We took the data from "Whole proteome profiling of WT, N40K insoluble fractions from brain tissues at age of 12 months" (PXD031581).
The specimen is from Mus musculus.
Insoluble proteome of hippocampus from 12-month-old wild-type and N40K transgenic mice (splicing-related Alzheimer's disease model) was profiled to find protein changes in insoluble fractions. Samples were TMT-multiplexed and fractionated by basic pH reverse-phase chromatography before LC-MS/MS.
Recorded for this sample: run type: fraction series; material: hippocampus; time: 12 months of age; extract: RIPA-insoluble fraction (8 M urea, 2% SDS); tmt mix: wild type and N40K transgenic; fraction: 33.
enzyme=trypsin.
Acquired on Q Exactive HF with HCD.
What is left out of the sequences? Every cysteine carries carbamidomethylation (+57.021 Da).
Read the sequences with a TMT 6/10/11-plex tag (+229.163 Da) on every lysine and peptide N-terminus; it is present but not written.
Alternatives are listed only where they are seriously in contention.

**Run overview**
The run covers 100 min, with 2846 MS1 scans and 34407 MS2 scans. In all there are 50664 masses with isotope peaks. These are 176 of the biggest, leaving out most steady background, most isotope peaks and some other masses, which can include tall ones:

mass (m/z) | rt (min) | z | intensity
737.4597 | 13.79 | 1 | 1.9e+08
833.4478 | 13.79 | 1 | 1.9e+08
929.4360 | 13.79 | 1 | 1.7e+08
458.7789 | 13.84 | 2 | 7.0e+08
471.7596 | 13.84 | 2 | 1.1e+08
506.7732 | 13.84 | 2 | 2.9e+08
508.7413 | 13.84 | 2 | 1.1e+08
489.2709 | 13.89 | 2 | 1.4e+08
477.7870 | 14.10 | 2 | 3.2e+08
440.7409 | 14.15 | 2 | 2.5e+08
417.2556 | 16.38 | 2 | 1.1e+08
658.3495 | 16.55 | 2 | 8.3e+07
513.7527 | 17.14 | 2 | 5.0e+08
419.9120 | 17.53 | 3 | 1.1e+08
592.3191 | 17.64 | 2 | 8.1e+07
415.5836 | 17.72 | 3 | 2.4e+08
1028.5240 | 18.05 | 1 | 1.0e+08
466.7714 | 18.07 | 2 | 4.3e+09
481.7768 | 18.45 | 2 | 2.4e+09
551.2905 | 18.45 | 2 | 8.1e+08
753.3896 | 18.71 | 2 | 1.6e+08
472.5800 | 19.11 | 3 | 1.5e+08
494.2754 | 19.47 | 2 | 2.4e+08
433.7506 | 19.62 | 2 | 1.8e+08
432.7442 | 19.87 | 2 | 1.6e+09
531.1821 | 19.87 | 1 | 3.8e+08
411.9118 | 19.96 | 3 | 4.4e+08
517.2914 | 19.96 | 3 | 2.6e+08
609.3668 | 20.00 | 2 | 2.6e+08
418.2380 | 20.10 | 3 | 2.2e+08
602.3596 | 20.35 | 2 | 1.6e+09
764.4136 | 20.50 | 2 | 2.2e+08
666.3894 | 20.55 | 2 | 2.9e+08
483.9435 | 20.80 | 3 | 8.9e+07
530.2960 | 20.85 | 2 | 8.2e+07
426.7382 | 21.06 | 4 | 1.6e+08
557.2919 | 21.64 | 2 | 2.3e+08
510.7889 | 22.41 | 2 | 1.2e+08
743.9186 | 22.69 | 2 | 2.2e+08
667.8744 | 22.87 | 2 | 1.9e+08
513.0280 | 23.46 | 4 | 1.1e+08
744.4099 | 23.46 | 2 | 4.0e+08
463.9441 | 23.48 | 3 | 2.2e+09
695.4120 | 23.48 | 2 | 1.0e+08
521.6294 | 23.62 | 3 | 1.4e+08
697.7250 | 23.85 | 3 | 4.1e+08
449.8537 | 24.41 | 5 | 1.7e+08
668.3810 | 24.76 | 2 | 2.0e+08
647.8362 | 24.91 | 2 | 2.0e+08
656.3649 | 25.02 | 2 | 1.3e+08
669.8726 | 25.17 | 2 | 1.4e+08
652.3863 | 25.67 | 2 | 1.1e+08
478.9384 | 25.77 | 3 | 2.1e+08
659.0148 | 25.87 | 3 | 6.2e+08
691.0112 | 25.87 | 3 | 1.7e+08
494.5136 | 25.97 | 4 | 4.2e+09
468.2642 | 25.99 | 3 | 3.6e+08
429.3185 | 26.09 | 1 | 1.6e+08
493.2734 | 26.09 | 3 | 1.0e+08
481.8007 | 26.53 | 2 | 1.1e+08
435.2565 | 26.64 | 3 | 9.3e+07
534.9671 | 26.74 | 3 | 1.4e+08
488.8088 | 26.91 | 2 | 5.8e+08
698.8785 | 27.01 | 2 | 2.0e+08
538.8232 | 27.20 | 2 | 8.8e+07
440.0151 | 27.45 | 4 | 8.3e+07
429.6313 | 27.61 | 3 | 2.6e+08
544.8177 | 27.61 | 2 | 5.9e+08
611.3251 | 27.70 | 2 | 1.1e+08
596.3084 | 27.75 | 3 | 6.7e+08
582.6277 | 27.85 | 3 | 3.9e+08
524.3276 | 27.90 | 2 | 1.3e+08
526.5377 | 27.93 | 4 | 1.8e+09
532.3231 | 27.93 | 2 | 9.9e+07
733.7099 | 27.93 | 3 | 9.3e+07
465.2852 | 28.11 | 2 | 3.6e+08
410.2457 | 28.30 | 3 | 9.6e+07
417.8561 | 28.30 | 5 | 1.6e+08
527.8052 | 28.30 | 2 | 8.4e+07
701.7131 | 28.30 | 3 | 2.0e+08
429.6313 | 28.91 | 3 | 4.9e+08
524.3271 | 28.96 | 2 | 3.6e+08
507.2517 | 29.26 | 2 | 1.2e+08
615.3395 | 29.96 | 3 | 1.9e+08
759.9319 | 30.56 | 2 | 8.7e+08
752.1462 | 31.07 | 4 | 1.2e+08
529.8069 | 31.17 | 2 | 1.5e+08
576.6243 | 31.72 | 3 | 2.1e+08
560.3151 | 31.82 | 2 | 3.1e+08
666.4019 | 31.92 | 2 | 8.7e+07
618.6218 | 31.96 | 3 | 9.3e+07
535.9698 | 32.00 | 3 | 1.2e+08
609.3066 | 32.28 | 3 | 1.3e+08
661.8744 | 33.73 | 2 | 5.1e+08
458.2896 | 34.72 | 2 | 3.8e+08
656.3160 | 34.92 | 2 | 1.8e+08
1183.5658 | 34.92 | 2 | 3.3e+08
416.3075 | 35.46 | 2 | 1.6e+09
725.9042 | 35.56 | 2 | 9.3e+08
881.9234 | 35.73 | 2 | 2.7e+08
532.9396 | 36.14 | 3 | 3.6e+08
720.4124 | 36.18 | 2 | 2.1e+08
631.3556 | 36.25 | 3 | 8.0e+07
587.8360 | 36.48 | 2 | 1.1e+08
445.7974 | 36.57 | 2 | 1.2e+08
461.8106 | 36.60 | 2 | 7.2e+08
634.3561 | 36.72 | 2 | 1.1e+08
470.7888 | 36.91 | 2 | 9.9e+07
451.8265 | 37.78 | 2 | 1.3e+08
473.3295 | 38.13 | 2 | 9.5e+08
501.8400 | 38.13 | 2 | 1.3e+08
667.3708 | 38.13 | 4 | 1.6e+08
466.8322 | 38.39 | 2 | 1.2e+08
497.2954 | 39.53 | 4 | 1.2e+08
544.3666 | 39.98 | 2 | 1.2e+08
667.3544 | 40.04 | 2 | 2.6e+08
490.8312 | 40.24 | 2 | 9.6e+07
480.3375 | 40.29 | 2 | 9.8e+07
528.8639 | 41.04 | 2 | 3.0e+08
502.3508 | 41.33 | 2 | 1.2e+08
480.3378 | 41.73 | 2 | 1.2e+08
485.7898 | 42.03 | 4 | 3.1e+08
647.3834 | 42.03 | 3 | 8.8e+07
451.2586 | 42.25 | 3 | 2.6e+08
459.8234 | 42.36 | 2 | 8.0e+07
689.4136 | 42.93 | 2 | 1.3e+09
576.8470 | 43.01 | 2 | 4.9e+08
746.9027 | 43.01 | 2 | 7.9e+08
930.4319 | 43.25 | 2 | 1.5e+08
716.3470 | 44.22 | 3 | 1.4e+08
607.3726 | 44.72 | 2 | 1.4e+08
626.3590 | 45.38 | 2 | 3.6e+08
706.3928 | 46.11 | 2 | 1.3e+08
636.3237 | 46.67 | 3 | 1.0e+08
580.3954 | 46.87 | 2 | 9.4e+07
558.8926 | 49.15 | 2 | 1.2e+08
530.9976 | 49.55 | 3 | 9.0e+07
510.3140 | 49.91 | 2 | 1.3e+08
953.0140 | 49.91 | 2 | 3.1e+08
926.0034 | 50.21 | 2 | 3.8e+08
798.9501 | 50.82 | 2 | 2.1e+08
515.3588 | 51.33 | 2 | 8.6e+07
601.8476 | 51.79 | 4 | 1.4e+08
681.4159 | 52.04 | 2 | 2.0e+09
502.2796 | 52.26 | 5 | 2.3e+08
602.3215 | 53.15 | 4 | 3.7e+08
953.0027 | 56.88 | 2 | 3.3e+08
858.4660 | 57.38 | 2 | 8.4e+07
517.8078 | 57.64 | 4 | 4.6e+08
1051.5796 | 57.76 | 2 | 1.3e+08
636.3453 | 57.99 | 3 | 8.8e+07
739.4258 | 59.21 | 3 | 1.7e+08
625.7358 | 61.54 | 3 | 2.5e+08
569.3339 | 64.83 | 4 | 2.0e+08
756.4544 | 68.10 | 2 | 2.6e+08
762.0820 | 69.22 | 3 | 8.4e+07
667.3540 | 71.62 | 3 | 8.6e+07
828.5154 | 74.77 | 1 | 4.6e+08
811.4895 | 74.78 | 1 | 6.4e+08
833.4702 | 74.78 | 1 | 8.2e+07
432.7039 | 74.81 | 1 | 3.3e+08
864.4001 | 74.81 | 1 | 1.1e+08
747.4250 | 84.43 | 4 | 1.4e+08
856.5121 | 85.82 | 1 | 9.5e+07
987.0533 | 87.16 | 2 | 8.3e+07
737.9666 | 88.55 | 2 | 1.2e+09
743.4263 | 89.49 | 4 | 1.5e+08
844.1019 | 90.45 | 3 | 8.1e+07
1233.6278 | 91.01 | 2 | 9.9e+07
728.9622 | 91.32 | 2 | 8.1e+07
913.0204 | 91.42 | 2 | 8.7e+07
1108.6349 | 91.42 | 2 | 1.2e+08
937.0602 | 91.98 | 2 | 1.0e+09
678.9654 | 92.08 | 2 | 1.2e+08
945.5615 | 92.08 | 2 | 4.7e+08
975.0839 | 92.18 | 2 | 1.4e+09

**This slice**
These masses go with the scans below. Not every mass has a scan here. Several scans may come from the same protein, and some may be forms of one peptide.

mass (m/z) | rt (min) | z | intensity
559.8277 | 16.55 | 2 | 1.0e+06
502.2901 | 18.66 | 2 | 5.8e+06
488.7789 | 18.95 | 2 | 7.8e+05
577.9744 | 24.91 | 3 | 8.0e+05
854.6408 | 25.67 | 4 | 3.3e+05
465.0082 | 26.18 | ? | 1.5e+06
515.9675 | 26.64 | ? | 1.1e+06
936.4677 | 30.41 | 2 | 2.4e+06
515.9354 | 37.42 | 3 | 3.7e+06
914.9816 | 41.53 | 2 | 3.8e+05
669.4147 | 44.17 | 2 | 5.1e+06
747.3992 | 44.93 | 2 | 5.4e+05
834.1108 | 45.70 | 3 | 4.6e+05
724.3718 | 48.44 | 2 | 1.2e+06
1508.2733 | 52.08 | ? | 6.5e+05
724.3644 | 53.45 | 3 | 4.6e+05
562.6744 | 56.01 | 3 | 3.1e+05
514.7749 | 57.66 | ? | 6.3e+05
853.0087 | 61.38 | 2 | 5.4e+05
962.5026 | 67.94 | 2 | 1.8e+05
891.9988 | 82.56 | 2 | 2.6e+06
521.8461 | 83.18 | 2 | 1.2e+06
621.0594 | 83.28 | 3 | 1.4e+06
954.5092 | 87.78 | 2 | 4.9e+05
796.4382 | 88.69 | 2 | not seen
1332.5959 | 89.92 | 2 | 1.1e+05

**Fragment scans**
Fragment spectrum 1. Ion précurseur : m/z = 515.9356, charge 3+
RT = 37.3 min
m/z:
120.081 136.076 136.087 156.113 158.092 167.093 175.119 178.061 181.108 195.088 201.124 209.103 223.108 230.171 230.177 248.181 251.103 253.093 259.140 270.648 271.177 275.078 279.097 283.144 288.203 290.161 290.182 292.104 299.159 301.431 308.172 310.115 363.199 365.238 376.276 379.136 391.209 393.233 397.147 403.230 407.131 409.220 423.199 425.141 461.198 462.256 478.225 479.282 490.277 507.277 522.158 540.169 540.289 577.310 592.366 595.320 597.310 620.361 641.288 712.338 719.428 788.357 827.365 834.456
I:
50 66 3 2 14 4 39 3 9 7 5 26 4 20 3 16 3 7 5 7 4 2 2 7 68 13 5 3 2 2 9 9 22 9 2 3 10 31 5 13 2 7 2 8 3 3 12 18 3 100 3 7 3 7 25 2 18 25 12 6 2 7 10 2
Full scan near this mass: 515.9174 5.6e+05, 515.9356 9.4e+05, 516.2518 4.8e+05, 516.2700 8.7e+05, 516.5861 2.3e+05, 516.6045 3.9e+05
First choice: YNLVDDGHDLR
Confidence: confident, 99%
Interpreted peaks: 136.08 (immonium Y); 158.09 (y1-NH3); 167.09 (int GH-CO); 175.12 (y1); 195.09 (int GH); 230.17 (cleaved tag); 253.09 (int HD); 270.65 (y4(2+)); 271.18 (y2-NH3); 288.20 (y2); 299.16 (y5(2+)); 310.12 (int DGH); 365.24 (a1); 393.23 (b1); 403.23 (y3); 423.20 (int GHDL); 425.14 (int DDGH); 479.28 (a2); 507.28 (b2); 540.29 (y4); 592.37 (a3); 597.31 (y5); 620.36 (b3); 712.34 (y6); 719.43 (b4); 827.37 (y7); 834.46 (b5)

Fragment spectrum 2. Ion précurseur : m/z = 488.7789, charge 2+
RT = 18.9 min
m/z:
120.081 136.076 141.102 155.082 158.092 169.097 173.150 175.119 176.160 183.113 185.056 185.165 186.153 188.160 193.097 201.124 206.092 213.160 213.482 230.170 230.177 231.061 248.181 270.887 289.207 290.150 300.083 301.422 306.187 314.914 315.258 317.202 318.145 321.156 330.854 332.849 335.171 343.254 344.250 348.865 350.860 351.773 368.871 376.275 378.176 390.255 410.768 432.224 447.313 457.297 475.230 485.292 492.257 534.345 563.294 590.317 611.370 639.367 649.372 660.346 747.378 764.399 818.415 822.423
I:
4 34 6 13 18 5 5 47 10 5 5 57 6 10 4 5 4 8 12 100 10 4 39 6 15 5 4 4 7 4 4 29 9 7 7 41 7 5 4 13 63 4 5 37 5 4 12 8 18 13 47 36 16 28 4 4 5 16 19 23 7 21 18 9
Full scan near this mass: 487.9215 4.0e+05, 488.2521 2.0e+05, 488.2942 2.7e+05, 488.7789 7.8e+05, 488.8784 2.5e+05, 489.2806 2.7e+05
First choice: SPAPGYR
Confidence: probable, 90%
Interpreted peaks: 136.08 (immonium Y); 158.09 (y1-NH3); 175.12 (y1); 230.17 (cleaved tag); 289.21 (a1); 317.20 (b1); 318.15 (int PGY); 321.16 (y2-NH3); 378.18 (y3-NH3); 457.30 (a3); 475.23 (y4-NH3); 485.29 (b3); 492.26 (y4); 563.29 (y5); 611.37 (a5); 639.37 (b5); 660.35 (y6)

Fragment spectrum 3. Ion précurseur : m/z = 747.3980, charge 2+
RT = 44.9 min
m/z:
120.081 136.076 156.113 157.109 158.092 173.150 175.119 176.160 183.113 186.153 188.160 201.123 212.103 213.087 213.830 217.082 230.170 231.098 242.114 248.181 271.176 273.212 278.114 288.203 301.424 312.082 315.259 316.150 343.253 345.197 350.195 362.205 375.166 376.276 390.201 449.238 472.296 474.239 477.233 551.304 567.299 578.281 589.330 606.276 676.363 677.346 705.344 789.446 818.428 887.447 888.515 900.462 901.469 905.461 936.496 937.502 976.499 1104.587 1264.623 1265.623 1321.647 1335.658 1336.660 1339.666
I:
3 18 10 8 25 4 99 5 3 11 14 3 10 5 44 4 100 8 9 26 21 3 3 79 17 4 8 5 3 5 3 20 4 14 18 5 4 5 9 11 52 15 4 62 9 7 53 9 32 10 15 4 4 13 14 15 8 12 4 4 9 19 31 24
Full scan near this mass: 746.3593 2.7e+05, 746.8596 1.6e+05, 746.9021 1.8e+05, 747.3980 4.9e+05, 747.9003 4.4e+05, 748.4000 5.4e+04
First choice: CSEVLSATELR
Confidence: confident, 99%
Interpreted peaks: 157.11 (y1-H2O); 158.09 (y1-NH3); 175.12 (y1); 183.11 (int LS-H2O); 201.12 (int LS); 213.09 (int TE-H2O); 217.08 (int SE); 230.17 (cleaved tag); 231.10 (int TE); 271.18 (y2-NH3); 288.20 (y2); 316.15 (int SEV); 362.21 (a1); 390.20 (b1); 449.24 (a2); 477.23 (b2); 578.28 (a3); 589.33 (y5); 606.28 (b3); 676.36 (y6); 677.35 (a4); 705.34 (b4); 789.45 (y7); 818.43 (b5); 887.45 (b6-H2O); 888.52 (y8); 905.46 (b6); 976.50 (b7); 1104.59 (y10)

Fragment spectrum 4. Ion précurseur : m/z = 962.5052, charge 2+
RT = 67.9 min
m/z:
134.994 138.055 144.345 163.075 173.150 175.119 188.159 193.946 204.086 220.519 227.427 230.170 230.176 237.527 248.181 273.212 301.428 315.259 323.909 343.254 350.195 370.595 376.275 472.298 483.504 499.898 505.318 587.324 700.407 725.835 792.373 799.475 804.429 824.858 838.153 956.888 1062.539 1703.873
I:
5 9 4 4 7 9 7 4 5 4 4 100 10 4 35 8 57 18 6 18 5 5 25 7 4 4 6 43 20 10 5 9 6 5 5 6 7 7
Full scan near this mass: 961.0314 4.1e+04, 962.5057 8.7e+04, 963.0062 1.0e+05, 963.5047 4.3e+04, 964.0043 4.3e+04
First choice: LEDLVQESM(ox)EEK
Confidence: confident, 99%
Interpreted peaks: 230.17 (cleaved tag); 315.26 (a1); 343.25 (b1); 376.28 (y1); 472.30 (b2); 505.32 (y2); 587.32 (b3); 700.41 (b4); 799.48 (b5); 804.43 (y5-CH4SO)

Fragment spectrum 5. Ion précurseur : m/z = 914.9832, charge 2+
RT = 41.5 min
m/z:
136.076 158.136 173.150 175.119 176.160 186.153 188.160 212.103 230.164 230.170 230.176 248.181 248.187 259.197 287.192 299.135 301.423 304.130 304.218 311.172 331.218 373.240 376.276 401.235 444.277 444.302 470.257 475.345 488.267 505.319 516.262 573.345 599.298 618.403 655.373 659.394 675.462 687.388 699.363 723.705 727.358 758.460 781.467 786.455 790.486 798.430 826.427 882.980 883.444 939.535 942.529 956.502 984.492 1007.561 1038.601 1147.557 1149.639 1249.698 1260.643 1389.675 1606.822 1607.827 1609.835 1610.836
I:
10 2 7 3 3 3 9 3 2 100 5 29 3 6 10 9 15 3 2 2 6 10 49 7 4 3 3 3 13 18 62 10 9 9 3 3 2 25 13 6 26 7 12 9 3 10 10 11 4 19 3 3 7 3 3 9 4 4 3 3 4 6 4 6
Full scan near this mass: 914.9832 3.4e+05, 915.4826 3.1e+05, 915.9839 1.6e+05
First choice: GNDM(ox)QVGTYIEK
Confidence: confident, 99%
Interpreted peaks: 136.08 (immonium Y); 230.17 (cleaved tag); 259.20 (a1); 287.19 (b1); 373.24 (a2); 376.28 (y1); 401.24 (b2); 488.27 (a3); 505.32 (y2); 516.26 (b3); 599.30 (b4-CH4SO); 618.40 (y3); 727.36 (b5-CH4SO); 781.47 (y4); 826.43 (b6-CH4SO); 882.98 (p-CH4SO(2+)); 883.44 (b7-CH4SO); 939.54 (y6); 984.49 (b8-CH4SO); 1038.60 (y7); 1147.56 (b9-CH4SO); 1149.64 (y8-NH3); 1249.70 (y9-CH4SO); 1260.64 (b10-CH4SO)

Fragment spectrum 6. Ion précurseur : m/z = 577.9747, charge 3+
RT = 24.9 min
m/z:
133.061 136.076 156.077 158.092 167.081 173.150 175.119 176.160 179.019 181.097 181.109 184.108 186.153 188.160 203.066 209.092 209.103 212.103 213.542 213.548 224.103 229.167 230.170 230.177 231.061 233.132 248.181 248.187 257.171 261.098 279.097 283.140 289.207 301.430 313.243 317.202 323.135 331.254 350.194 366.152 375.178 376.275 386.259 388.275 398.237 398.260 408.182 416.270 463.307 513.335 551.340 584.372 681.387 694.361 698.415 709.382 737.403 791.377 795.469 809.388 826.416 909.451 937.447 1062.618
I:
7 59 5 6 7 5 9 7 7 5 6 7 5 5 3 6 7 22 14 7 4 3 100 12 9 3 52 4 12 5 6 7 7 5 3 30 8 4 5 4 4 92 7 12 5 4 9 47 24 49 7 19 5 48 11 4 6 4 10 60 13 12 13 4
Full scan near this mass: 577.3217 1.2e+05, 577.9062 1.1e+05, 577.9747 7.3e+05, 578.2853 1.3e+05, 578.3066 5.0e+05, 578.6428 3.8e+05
First choice: SVYDDQPNAHK
Confidence: confident, 99%
Interpreted peaks: 136.08 (immonium Y); 181.11 (int AH-CO); 184.11 (int PN-CO); 203.07 (int DD-CO); 209.10 (int AH); 212.10 (int PN); 230.17 (cleaved tag); 231.06 (int DD); 257.17 (y2(2+)); 279.10 (int YD); 283.14 (int PNA); 289.21 (a1); 317.20 (b1); 376.28 (y1); 388.28 (a2); 398.24 (y5(2+)); 398.26 (b2-H2O); 416.27 (b2); 513.34 (y2); 551.34 (a3); 584.37 (y3); 681.39 (y4-NH3); 694.36 (b4); 698.42 (y4); 791.38 (b5-H2O); 795.47 (y5); 809.39 (b5); 909.45 (a6); 937.45 (b6)

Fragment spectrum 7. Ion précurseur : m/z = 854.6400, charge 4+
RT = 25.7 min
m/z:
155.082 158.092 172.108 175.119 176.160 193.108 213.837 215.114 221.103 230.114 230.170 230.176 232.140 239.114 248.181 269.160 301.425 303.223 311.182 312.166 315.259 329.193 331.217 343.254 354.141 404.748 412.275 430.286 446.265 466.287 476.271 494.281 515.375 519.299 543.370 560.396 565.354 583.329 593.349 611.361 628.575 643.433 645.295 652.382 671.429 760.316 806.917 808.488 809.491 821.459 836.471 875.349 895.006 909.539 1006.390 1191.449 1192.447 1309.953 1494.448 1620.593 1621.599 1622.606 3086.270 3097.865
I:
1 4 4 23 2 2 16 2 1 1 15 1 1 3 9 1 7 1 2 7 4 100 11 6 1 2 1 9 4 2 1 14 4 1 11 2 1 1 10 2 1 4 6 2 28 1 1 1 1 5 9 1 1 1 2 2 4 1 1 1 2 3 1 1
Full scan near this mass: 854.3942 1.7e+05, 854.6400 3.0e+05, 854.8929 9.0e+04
First choice: LSLQHTQQN(deam)ADGQEDGESERNSDGSGDPGR via the M+1 peak
Confidence: unlikely, 30%
Not ruled out: LSLQHTQQNADGQEDGESERN(deam)SDGSGDPGR via the M+1 peak, unlikely, 25%; LSLQHTQQNADGQEDGESERNSDGSGDPGR via the M+2 peak, unlikely, 25%; LSLQHTQQNADGQ(deam)EDGESERNSDGSGDPGR via the M+1 peak, unlikely, 10%
The extra dalton could be deamidation or an isotope peak.
Interpreted peaks (first sequence): 155.08 (int PG); 158.09 (y1-NH3); 175.12 (y1); 215.11 (y2-NH3); 221.10 (int HT-H2O); 230.11 (int TQ); 230.17 (cleaved tag); 232.14 (y2); 239.11 (int HT); 311.18 (y3-H2O); 312.17 (y3-NH3); 315.26 (a1); 329.19 (y3); 343.25 (b1); 404.75 (b5(2+)); 412.28 (b2-H2O); 430.29 (b2); 446.27 (b6-H2O(2+)); 515.38 (a3); 519.30 (b7(2+)); 543.37 (b3); 583.33 (b8(2+)); 643.43 (a4); 645.30 (y7); 671.43 (b4); 760.32 (y8); 808.49 (b5); 809.49 (b5 isotope); 909.54 (b6)

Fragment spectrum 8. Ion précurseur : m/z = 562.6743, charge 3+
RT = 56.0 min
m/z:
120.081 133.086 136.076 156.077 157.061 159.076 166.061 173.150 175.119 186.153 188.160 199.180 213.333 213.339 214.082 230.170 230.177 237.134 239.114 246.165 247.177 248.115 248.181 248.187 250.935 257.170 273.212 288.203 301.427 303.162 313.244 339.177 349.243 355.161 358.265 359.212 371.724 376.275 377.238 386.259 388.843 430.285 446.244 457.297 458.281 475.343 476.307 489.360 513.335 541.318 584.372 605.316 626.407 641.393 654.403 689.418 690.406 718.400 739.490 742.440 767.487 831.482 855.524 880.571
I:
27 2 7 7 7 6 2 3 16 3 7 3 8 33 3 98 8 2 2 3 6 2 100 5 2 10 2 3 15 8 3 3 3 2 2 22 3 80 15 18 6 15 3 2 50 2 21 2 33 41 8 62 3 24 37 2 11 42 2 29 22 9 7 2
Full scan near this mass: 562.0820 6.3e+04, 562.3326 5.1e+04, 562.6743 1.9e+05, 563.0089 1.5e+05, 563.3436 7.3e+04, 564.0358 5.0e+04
First choice: EVM(ox)ILITGAHK
Confidence: confident, 99%
Interpreted peaks: 230.17 (cleaved tag); 257.17 (y2(2+)); 358.27 (y1-H2O); 359.21 (b1); 371.72 (y5(2+)); 376.28 (y1); 430.29 (a2); 458.28 (b2); 513.34 (y2); 541.32 (b3-CH4SO); 584.37 (y3); 605.32 (b3); 641.39 (y4); 654.40 (b4-CH4SO); 690.41 (a4); 718.40 (b4); 742.44 (y5); 767.49 (b5-CH4SO); 831.48 (b5); 855.52 (y6); 880.57 (b6-CH4SO)

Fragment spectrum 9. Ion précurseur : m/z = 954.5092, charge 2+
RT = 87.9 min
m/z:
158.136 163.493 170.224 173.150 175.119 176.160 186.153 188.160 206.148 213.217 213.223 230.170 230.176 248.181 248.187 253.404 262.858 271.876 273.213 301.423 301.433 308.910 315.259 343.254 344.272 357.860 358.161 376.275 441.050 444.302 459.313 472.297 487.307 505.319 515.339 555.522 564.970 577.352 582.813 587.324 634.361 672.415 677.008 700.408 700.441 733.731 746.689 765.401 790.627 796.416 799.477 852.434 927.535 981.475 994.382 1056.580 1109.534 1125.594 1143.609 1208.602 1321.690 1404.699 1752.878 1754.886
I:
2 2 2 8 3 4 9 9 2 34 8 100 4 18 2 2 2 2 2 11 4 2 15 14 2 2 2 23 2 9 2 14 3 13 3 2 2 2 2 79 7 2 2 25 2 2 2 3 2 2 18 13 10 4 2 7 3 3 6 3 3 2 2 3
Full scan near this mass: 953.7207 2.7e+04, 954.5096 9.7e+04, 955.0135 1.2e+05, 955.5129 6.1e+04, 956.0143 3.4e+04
Against scan 4, this peptide measures about 15.99 Da lighter. The peaks in common include that scan's b1, b2, b3, b4, b5, y1 and y2.
First choice: LEDLVQESMEEK
Confidence: confident, 99%
Interpreted peaks: 230.17 (cleaved tag); 315.26 (a1); 343.25 (b1); 358.16 (int EDL); 376.28 (y1); 444.30 (a2); 472.30 (b2); 487.31 (y2-H2O); 505.32 (y2); 587.32 (b3); 634.36 (y3); 672.42 (a4); 700.41 (b4); 765.40 (y4); 799.48 (b5); 852.43 (y5); 927.54 (b6); 981.48 (y6); 1056.58 (b7); 1109.53 (y7); 1125.59 (b8-H2O); 1143.61 (b8); 1208.60 (y8); 1321.69 (y9)

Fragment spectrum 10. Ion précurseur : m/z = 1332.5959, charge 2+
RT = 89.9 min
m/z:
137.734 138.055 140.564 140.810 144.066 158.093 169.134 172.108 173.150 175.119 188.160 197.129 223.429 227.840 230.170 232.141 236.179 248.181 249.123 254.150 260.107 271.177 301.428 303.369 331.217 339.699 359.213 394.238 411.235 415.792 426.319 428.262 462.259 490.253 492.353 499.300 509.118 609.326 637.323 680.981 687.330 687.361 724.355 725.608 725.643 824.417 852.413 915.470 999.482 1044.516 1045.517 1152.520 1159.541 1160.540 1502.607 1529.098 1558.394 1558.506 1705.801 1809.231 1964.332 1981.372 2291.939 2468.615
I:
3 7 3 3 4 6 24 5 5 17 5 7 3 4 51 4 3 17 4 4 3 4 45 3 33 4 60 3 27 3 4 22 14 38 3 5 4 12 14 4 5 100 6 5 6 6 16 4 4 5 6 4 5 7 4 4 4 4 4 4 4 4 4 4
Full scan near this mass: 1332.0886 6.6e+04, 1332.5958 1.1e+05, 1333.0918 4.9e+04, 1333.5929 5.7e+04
First choice: EMFSQFTECDDELDGMAPVGR via the M+1 peak
Confidence: confident, 99%
Interpreted peaks: 158.09 (y1-NH3); 169.13 (int PV-CO); 175.12 (y1); 197.13 (int PV); 230.17 (cleaved tag); 232.14 (y2); 249.12 (int FT); 254.15 (int PVG); 260.11 (int GMA); 331.22 (a1); 359.21 (b1); 411.24 (y4-NH3); 428.26 (y4); 462.26 (a2); 490.25 (b2); 499.30 (y5); 609.33 (a3); 637.32 (b3); 687.36 (y7); 724.36 (b4); 824.42 (a5); 852.41 (b5); 915.47 (y9); 999.48 (b6); 1044.52 (y10); 1045.52 (y10 isotope); 1159.54 (y11); 1160.54 (y11 isotope)

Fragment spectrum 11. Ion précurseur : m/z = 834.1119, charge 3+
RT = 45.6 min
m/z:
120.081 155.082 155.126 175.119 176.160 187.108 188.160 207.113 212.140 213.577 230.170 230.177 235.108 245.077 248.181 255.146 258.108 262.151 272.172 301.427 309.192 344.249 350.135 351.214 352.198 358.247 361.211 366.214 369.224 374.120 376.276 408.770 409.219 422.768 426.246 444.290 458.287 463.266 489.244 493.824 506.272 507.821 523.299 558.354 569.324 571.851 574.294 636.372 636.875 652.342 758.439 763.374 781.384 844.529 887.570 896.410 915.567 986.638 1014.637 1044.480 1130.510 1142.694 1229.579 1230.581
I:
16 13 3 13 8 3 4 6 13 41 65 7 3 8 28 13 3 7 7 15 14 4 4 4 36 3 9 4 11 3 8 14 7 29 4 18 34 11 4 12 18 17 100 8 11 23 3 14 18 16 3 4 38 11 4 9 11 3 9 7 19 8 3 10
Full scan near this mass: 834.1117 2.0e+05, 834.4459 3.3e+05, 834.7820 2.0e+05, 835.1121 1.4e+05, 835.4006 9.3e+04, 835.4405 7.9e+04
First choice: KQEAVQEVSFDEEPGPPR
Confidence: confident, 99%
Interpreted peaks: 120.08 (immonium F); 155.08 (int PG); 175.12 (y1); 187.11 (int VS); 207.11 (int SF-CO); 230.17 (cleaved tag); 235.11 (int SF); 245.08 (int DE); 255.15 (y2-NH3); 258.11 (int QE); 262.15 (y5(2+)); 272.17 (y2); 350.14 (int SFD); 351.21 (y3-H2O); 352.20 (y3-NH3); 358.25 (b2(2+)); 369.22 (y3); 374.12 (int DEE); 409.22 (y4-NH3); 422.77 (b3(2+)); 426.25 (y4); 458.29 (b4(2+)); 506.27 (y5-NH3); 507.82 (b5(2+)); 523.30 (y5); 571.85 (b6(2+)); 636.37 (b7(2+)); 636.88 (b7(2+) isotope); 652.34 (y6); 763.37 (y7-H2O); 781.38 (y7); 844.53 (b3); 887.57 (a4); 896.41 (y8); 915.57 (b4); 986.64 (a5); 1014.64 (b5); 1130.51 (y10); 1142.69 (b6); 1229.58 (y11)

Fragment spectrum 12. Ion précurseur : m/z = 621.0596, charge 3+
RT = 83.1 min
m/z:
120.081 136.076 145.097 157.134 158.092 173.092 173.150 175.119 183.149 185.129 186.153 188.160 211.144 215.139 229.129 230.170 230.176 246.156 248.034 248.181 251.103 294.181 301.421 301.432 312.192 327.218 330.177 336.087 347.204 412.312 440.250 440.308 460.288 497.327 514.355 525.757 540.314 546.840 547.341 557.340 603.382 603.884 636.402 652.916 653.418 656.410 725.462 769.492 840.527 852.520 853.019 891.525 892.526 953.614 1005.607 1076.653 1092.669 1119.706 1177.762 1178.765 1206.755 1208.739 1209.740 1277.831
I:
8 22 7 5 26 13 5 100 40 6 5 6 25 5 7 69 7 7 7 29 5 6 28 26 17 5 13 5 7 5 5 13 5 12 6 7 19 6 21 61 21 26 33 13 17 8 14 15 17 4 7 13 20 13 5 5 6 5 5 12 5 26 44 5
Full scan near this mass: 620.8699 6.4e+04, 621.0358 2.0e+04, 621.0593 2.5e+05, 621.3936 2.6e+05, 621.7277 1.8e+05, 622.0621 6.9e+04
First choice: PLGRPSALALVPLTAR
Confidence: confident, 99%
Interpreted peaks: 145.10 (int TA-CO); 157.13 (int AL-CO); 158.09 (y1-NH3); 173.09 (int TA); 175.12 (y1); 183.15 (int PL-CO); 185.13 (int AL); 211.14 (int PL); 215.14 (int LT); 229.13 (y2-NH3); 230.17 (cleaved tag); 246.16 (y2); 294.18 (int PLT-H2O); 312.19 (int PLT); 330.18 (y3-NH3); 347.20 (y3); 412.31 (a2); 440.25 (int PSALA); 440.31 (b2); 460.29 (y4); 497.33 (b3); 540.31 (y5-NH3); 546.84 (b9(2+)); 547.34 (y11-H2O(2+)); 557.34 (y5); 603.38 (b10(2+)); 603.88 (b10(2+) isotope); 636.40 (b4-NH3); 652.92 (b11(2+)); 653.42 (b11(2+) isotope); 656.41 (y6); 769.49 (y7); 840.53 (y8); 891.53 (b7-NH3); 953.61 (y9); 1092.67 (b9); 1208.74 (y12)

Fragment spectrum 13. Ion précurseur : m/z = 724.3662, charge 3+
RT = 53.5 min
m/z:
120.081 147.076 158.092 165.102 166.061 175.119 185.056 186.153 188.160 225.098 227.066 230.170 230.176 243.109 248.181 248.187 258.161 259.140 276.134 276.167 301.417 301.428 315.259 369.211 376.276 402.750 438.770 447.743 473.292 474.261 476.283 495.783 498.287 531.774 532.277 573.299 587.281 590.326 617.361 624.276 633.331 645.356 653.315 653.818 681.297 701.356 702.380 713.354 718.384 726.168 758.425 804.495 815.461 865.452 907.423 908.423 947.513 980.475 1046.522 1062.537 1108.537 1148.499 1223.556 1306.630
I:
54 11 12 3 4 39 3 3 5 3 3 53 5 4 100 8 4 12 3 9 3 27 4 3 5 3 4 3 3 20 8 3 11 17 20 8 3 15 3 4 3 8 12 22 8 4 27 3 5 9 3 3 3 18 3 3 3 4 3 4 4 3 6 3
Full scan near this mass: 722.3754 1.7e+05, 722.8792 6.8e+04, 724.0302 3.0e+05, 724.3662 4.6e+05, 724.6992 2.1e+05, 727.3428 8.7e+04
First choice: ERFGIDDQDFQNSLTR via the M+1 peak
Confidence: confident, 99%
Interpreted peaks: 120.08 (immonium F); 158.09 (y1-NH3); 175.12 (y1); 230.17 (cleaved tag); 243.11 (int QN); 258.16 (b2(2+)); 259.14 (y2-NH3); 276.13 (int FQ); 276.17 (y2); 474.26 (b6(2+)); 476.28 (y4); 498.29 (b2-NH3); 531.77 (b7(2+)); 532.28 (b7(2+) isotope); 573.30 (y5-NH3); 590.33 (y5); 645.36 (b3-NH3); 653.32 (b9(2+)); 653.82 (b9(2+) isotope); 701.36 (y6-NH3); 702.38 (b4-NH3); 718.38 (y6); 815.46 (b5-NH3); 865.45 (y7); 947.51 (b6); 980.48 (y8); 1062.54 (b7); 1108.54 (y9); 1223.56 (y10)

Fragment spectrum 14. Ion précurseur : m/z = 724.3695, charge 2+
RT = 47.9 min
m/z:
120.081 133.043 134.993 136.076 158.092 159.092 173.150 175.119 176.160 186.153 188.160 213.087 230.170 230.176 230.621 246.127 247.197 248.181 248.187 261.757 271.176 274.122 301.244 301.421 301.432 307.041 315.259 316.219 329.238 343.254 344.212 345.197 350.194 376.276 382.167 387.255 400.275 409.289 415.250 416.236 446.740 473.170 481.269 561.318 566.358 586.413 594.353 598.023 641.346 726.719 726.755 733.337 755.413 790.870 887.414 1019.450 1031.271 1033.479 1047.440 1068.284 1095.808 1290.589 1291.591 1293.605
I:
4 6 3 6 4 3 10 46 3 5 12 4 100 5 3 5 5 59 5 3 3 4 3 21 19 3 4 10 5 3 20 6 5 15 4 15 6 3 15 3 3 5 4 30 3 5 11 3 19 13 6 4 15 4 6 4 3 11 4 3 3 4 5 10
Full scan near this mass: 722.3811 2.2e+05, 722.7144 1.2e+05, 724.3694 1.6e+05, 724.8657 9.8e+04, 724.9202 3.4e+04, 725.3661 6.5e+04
First choice: NAPEMDCLIR
Confidence: confident, 99%
Interpreted peaks: 133.04 (immonium C(cam)); 158.09 (y1-NH3); 175.12 (y1); 230.17 (cleaved tag); 271.18 (y2-NH3); 316.22 (a1); 344.21 (b1); 387.26 (a2); 415.25 (b2); 473.17 (int PEMD); 561.32 (y4); 641.35 (b4); 887.41 (b6); 1019.45 (a7); 1033.48 (y8); 1047.44 (b7)

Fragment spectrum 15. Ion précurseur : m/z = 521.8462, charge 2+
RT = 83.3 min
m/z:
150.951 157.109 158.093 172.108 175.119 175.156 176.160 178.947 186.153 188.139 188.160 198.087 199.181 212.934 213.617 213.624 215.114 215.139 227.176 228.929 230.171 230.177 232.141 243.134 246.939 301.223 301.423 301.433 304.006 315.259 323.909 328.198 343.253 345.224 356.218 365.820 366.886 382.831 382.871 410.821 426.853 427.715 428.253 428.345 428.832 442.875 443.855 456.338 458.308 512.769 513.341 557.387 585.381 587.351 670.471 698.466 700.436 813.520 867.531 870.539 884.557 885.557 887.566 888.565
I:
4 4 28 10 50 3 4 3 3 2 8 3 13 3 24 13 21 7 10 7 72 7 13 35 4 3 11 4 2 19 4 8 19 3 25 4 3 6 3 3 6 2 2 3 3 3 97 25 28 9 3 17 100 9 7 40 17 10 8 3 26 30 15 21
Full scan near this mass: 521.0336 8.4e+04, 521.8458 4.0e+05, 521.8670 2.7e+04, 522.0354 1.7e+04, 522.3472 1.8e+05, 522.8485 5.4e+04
First choice: LLELIGR
Confidence: confident, 99%
Interpreted peaks: 157.11 (y1-H2O); 158.09 (y1-NH3); 175.12 (y1); 199.18 (int LI-CO); 215.11 (y2-NH3); 215.14 (int LE-CO); 227.18 (int LI); 230.17 (cleaved tag); 232.14 (y2); 243.13 (int LE); 315.26 (a1); 328.20 (y3-NH3); 343.25 (b1); 345.22 (y3); 356.22 (int LEL); 428.35 (a2); 456.34 (b2); 458.31 (y4); 557.39 (a3); 585.38 (b3); 587.35 (y5); 670.47 (a4); 698.47 (b4); 700.44 (y6)

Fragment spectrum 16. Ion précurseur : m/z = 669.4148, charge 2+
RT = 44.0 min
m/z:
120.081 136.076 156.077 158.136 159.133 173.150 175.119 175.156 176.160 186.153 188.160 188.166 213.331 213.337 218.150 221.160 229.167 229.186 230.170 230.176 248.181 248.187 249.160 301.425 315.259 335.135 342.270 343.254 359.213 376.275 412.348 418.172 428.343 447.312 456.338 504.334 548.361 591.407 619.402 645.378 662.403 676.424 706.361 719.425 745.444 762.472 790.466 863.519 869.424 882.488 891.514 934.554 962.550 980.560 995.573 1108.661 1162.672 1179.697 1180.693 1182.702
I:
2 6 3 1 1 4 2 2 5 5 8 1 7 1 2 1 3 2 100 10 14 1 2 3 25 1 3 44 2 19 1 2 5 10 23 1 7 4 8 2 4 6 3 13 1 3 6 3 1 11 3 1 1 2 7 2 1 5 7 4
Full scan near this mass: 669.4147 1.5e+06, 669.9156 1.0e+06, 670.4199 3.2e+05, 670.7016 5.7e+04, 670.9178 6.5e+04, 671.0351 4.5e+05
First choice: LLYGNTAK
Confidence: confident, 99%
Interpreted peaks: 136.08 (immonium Y); 230.17 (cleaved tag); 315.26 (a1); 335.14 (int YGN); 343.25 (b1); 376.28 (y1); 428.34 (a2); 447.31 (y2); 456.34 (b2); 548.36 (y3); 591.41 (a3); 619.40 (b3); 645.38 (y4-NH3); 662.40 (y4); 676.42 (b4); 719.43 (y5); 762.47 (a5); 790.47 (b5); 863.52 (a6); 882.49 (y6); 891.51 (b6); 934.55 (a7); 962.55 (b7); 995.57 (y7)

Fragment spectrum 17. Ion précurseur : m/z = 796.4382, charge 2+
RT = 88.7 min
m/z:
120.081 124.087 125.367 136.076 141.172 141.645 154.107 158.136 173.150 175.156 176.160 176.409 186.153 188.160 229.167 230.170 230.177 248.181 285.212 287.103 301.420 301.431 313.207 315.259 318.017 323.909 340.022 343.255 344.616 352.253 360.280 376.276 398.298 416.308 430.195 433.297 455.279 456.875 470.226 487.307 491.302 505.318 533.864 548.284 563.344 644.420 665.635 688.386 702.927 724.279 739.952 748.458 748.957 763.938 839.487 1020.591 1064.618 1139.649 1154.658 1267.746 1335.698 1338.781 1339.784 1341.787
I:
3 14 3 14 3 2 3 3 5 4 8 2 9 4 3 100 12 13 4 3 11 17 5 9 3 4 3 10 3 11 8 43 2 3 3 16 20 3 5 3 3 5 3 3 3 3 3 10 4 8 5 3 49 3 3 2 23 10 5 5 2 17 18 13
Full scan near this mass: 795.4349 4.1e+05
First choice: not identified

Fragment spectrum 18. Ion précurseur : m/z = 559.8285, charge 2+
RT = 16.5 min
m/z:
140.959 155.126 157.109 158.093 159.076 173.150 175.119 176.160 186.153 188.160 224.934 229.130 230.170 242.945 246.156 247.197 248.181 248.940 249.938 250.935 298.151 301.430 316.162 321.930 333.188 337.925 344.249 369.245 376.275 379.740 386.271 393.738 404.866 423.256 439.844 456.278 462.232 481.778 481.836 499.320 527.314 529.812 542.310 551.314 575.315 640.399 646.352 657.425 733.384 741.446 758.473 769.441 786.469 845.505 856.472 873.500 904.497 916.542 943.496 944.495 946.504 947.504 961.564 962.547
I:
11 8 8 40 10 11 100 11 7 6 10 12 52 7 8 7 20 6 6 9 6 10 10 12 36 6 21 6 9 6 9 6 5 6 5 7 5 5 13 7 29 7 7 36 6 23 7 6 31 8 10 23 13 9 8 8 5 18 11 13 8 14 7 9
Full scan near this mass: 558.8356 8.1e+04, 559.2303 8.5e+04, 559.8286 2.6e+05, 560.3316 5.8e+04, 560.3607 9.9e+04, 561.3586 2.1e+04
First choice: RSALESAR
Confidence: confident, 99%
Interpreted peaks: 157.11 (y1-H2O); 158.09 (y1-NH3); 159.08 (int SA); 175.12 (y1); 229.13 (y2-NH3); 230.17 (cleaved tag); 246.16 (y2); 316.16 (y3-NH3); 333.19 (y3); 386.27 (b1); 393.74 (b5(2+)); 456.28 (b2-NH3); 462.23 (y4); 527.31 (b3-NH3); 551.31 (p-NH3(2+)); 575.32 (y5); 640.40 (b4-NH3); 646.35 (y6); 657.43 (b4); 733.38 (y7); 758.47 (a5); 769.44 (b5-NH3); 786.47 (b5); 845.51 (a6); 856.47 (b6-NH3); 873.50 (b6)

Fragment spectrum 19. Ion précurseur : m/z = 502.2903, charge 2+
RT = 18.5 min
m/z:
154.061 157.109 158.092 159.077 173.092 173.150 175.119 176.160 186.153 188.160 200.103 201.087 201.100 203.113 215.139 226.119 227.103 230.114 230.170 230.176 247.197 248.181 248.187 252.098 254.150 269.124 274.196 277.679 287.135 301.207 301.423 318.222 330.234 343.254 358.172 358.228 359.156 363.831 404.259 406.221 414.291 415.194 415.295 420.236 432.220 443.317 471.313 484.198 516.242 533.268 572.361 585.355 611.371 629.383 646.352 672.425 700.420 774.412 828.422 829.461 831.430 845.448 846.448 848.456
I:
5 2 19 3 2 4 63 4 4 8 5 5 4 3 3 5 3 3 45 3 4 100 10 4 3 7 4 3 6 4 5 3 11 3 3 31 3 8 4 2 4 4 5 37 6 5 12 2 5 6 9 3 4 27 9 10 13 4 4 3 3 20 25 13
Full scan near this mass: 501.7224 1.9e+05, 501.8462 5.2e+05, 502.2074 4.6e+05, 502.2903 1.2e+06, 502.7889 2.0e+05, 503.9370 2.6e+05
First choice: QLTGAER
Confidence: confident, 99%
Interpreted peaks: 157.11 (y1-H2O); 158.09 (y1-NH3); 175.12 (y1); 230.11 (int TGA); 230.17 (cleaved tag); 287.14 (y2-NH3); 330.23 (a1); 358.17 (y3-NH3); 358.23 (b1); 359.16 (int TGAE); 415.19 (y4-NH3); 432.22 (y4); 443.32 (a2); 471.31 (b2); 516.24 (y5-NH3); 533.27 (y5); 572.36 (b3); 611.37 (b4-H2O); 629.38 (b4); 646.35 (y6); 672.43 (a5); 700.42 (b5); 829.46 (b6)

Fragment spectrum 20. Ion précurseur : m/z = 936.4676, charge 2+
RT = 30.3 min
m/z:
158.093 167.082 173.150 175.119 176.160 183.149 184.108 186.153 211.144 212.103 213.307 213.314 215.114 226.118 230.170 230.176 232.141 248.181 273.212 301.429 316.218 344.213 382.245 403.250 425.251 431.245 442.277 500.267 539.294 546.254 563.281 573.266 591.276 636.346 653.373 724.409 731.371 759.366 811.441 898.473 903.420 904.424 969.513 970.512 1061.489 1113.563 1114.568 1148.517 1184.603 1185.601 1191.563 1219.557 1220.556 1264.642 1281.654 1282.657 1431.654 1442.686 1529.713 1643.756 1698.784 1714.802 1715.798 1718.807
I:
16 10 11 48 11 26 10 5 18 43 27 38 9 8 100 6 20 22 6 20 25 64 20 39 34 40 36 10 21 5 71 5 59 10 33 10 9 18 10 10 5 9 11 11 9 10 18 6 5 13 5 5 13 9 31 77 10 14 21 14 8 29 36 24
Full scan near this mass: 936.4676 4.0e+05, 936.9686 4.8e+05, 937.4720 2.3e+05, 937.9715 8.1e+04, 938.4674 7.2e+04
First choice: NSCPAGSASSAPNPLGR
Confidence: confident, 99%
Interpreted peaks: 158.09 (y1-NH3); 175.12 (y1); 183.15 (int PL-CO); 184.11 (int PN-CO); 211.14 (int PL); 212.10 (int PN); 215.11 (y2-NH3); 226.12 (int PAG); 230.17 (cleaved tag); 232.14 (y2); 316.22 (a1); 344.21 (b1); 403.25 (a2); 425.25 (y4-NH3); 431.25 (b2); 442.28 (y4); 539.29 (y5-NH3); 563.28 (a3); 573.27 (b3-H2O); 591.28 (b3); 636.35 (y6-NH3); 653.37 (y6); 724.41 (y7); 731.37 (a5); 759.37 (b5); 811.44 (y8); 898.47 (y9); 903.42 (b7); 969.51 (y10); 970.51 (y10 isotope); 1061.49 (b9); 1113.56 (y12); 1148.52 (b10); 1184.60 (y13); 1191.56 (a11); 1219.56 (b11); 1281.65 (y14)

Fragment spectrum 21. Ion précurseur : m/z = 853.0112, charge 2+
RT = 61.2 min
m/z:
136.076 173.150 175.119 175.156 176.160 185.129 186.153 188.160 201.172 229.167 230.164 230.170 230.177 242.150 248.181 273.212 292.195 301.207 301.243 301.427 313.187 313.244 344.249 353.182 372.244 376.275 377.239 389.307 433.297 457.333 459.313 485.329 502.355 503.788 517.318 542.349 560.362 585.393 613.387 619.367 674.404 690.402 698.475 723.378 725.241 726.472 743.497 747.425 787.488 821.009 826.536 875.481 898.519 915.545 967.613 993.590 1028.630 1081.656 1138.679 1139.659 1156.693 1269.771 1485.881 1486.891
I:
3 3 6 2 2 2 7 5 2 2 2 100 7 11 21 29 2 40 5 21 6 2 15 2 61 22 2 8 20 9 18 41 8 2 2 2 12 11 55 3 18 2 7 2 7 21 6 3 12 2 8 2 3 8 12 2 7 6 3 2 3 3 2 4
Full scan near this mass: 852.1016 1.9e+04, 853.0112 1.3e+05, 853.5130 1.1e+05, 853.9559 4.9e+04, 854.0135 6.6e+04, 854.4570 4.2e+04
First choice: AALQLQLNTM(ox)K
Confidence: confident, 99%
Interpreted peaks: 185.13 (int AL); 230.17 (cleaved tag); 242.15 (int LQ); 273.21 (a1); 301.21 (b1); 313.19 (int ALQ); 344.25 (a2); 372.24 (b2); 376.28 (y1); 457.33 (a3); 459.31 (y2-CH4SO); 485.33 (b3); 560.36 (y3-CH4SO); 585.39 (a4); 613.39 (b4); 674.40 (y4-CH4SO); 698.48 (a5); 726.47 (b5); 787.49 (y5-CH4SO); 821.01 (p-CH4SO(2+)); 915.55 (y6-CH4SO); 967.61 (b7); 1028.63 (y7-CH4SO); 1081.66 (b8); 1156.69 (y8-CH4SO); 1269.77 (y9-CH4SO)

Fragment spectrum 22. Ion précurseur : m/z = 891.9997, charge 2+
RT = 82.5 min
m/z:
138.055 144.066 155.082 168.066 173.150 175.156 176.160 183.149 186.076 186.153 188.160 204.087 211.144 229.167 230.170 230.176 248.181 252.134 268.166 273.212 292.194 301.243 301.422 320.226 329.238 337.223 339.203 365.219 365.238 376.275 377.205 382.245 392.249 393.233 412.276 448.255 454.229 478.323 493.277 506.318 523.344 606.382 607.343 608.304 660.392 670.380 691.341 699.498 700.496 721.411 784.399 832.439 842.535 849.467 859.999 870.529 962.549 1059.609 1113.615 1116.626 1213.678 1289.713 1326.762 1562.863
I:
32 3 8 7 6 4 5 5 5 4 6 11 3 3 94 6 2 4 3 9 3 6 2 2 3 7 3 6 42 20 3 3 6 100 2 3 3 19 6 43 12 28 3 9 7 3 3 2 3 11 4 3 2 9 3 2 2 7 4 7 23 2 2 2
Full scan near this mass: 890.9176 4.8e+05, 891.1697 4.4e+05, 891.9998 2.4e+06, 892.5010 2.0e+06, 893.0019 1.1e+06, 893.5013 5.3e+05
First choice: YLPGPLQDM(ox)FK
Confidence: confident, 99%
Interpreted peaks: 230.17 (cleaved tag); 252.13 (int PGP); 268.17 (int LPG); 339.20 (int PLQ); 365.22 (int LPGP); 365.24 (a1); 376.28 (y1); 393.23 (b1); 454.23 (int PLQD); 478.32 (a2); 493.28 (int PGPLQ); 506.32 (b2); 523.34 (y2); 606.38 (y3-CH4SO); 608.30 (int PGPLQD); 660.39 (b4); 670.38 (y3); 721.41 (y4-CH4SO); 842.54 (a6); 849.47 (y5-CH4SO); 860.00 (p-CH4SO(2+)); 870.53 (b6); 962.55 (y6-CH4SO); 1059.61 (y7-CH4SO); 1113.62 (b8); 1116.63 (y8-CH4SO); 1213.68 (y9-CH4SO); 1326.76 (y10-CH4SO)

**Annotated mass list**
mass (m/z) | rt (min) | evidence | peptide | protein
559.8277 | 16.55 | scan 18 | RSALESAR | Ccdc177
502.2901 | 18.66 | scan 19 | QLTGAER | Nos1ap
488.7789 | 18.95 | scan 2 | SPAPGYR | Lmo7
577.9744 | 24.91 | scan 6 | SVYDDQPNAHK | Exoc6
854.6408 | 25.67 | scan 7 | LSLQHTQQN(deam)ADGQEDGESERNSDGSGDPGR via the M+1 peak (uncertain) | Nos1ap
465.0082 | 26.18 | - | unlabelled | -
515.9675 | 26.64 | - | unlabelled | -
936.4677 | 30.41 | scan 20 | NSCPAGSASSAPNPLGR | Ccdc177
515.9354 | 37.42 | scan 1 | YNLVDDGHDLR | Nos1ap
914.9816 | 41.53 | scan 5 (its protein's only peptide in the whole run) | GNDM(ox)QVGTYIEK | Ndufs1 (rests on one peptide)
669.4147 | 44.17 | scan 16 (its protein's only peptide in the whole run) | LLYGNTAK | Mrpl37 (rests on one peptide)
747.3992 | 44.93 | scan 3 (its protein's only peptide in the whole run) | CSEVLSATELR | Kazn (rests on one peptide)
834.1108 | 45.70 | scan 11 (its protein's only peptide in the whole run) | KQEAVQEVSFDEEPGPPR | Mast3 (rests on one peptide)
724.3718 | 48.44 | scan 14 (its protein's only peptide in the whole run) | NAPEMDCLIR | Tasor (rests on one peptide)
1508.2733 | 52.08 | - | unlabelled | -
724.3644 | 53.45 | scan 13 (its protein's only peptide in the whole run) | ERFGIDDQDFQNSLTR via the M+1 peak | Pip4k2a (rests on one peptide)
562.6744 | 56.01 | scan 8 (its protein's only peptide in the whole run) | EVM(ox)ILITGAHK | Gnpda1 (or a close relative) (rests on one peptide)
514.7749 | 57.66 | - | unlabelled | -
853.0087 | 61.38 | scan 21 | AALQLQLNTM(ox)K | Dst
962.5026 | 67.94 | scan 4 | LEDLVQESM(ox)EEK | a variant or close relative of Dst
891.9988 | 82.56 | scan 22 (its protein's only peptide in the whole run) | YLPGPLQDM(ox)FK | Cplx1 (or a close relative) (rests on one peptide)
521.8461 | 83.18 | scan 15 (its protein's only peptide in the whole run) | LLELIGR | Bmpr2 (rests on one peptide)
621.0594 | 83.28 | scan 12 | PLGRPSALALVPLTAR | Ccdc177
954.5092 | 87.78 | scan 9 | LEDLVQESMEEK | a variant or close relative of Dst
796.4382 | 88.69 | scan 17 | unlabelled | -
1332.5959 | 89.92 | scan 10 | EMFSQFTECDDELDGMAPVGR via the M+1 peak | Dst

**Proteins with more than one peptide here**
- Scans 1, 7 and 19: 3 peptides of Carboxyl-terminal PDZ ligand of neuronal nitric oxide synthase protein (Nos1ap, Q9D3A8). These scans cover residues 7-17 and 166-202 of its 503 residues.
- Scans 4, 9, 10 and 21: 3 peptides of Dystonin (Dst, Q91ZU6) or of its close relatives.
- Scans 12, 18 and 20: 3 peptides of Coiled-coil domain-containing protein 177 (Ccdc177, Q3UHB8). These scans cover residues 272-300 and 661-668 of its 706 residues.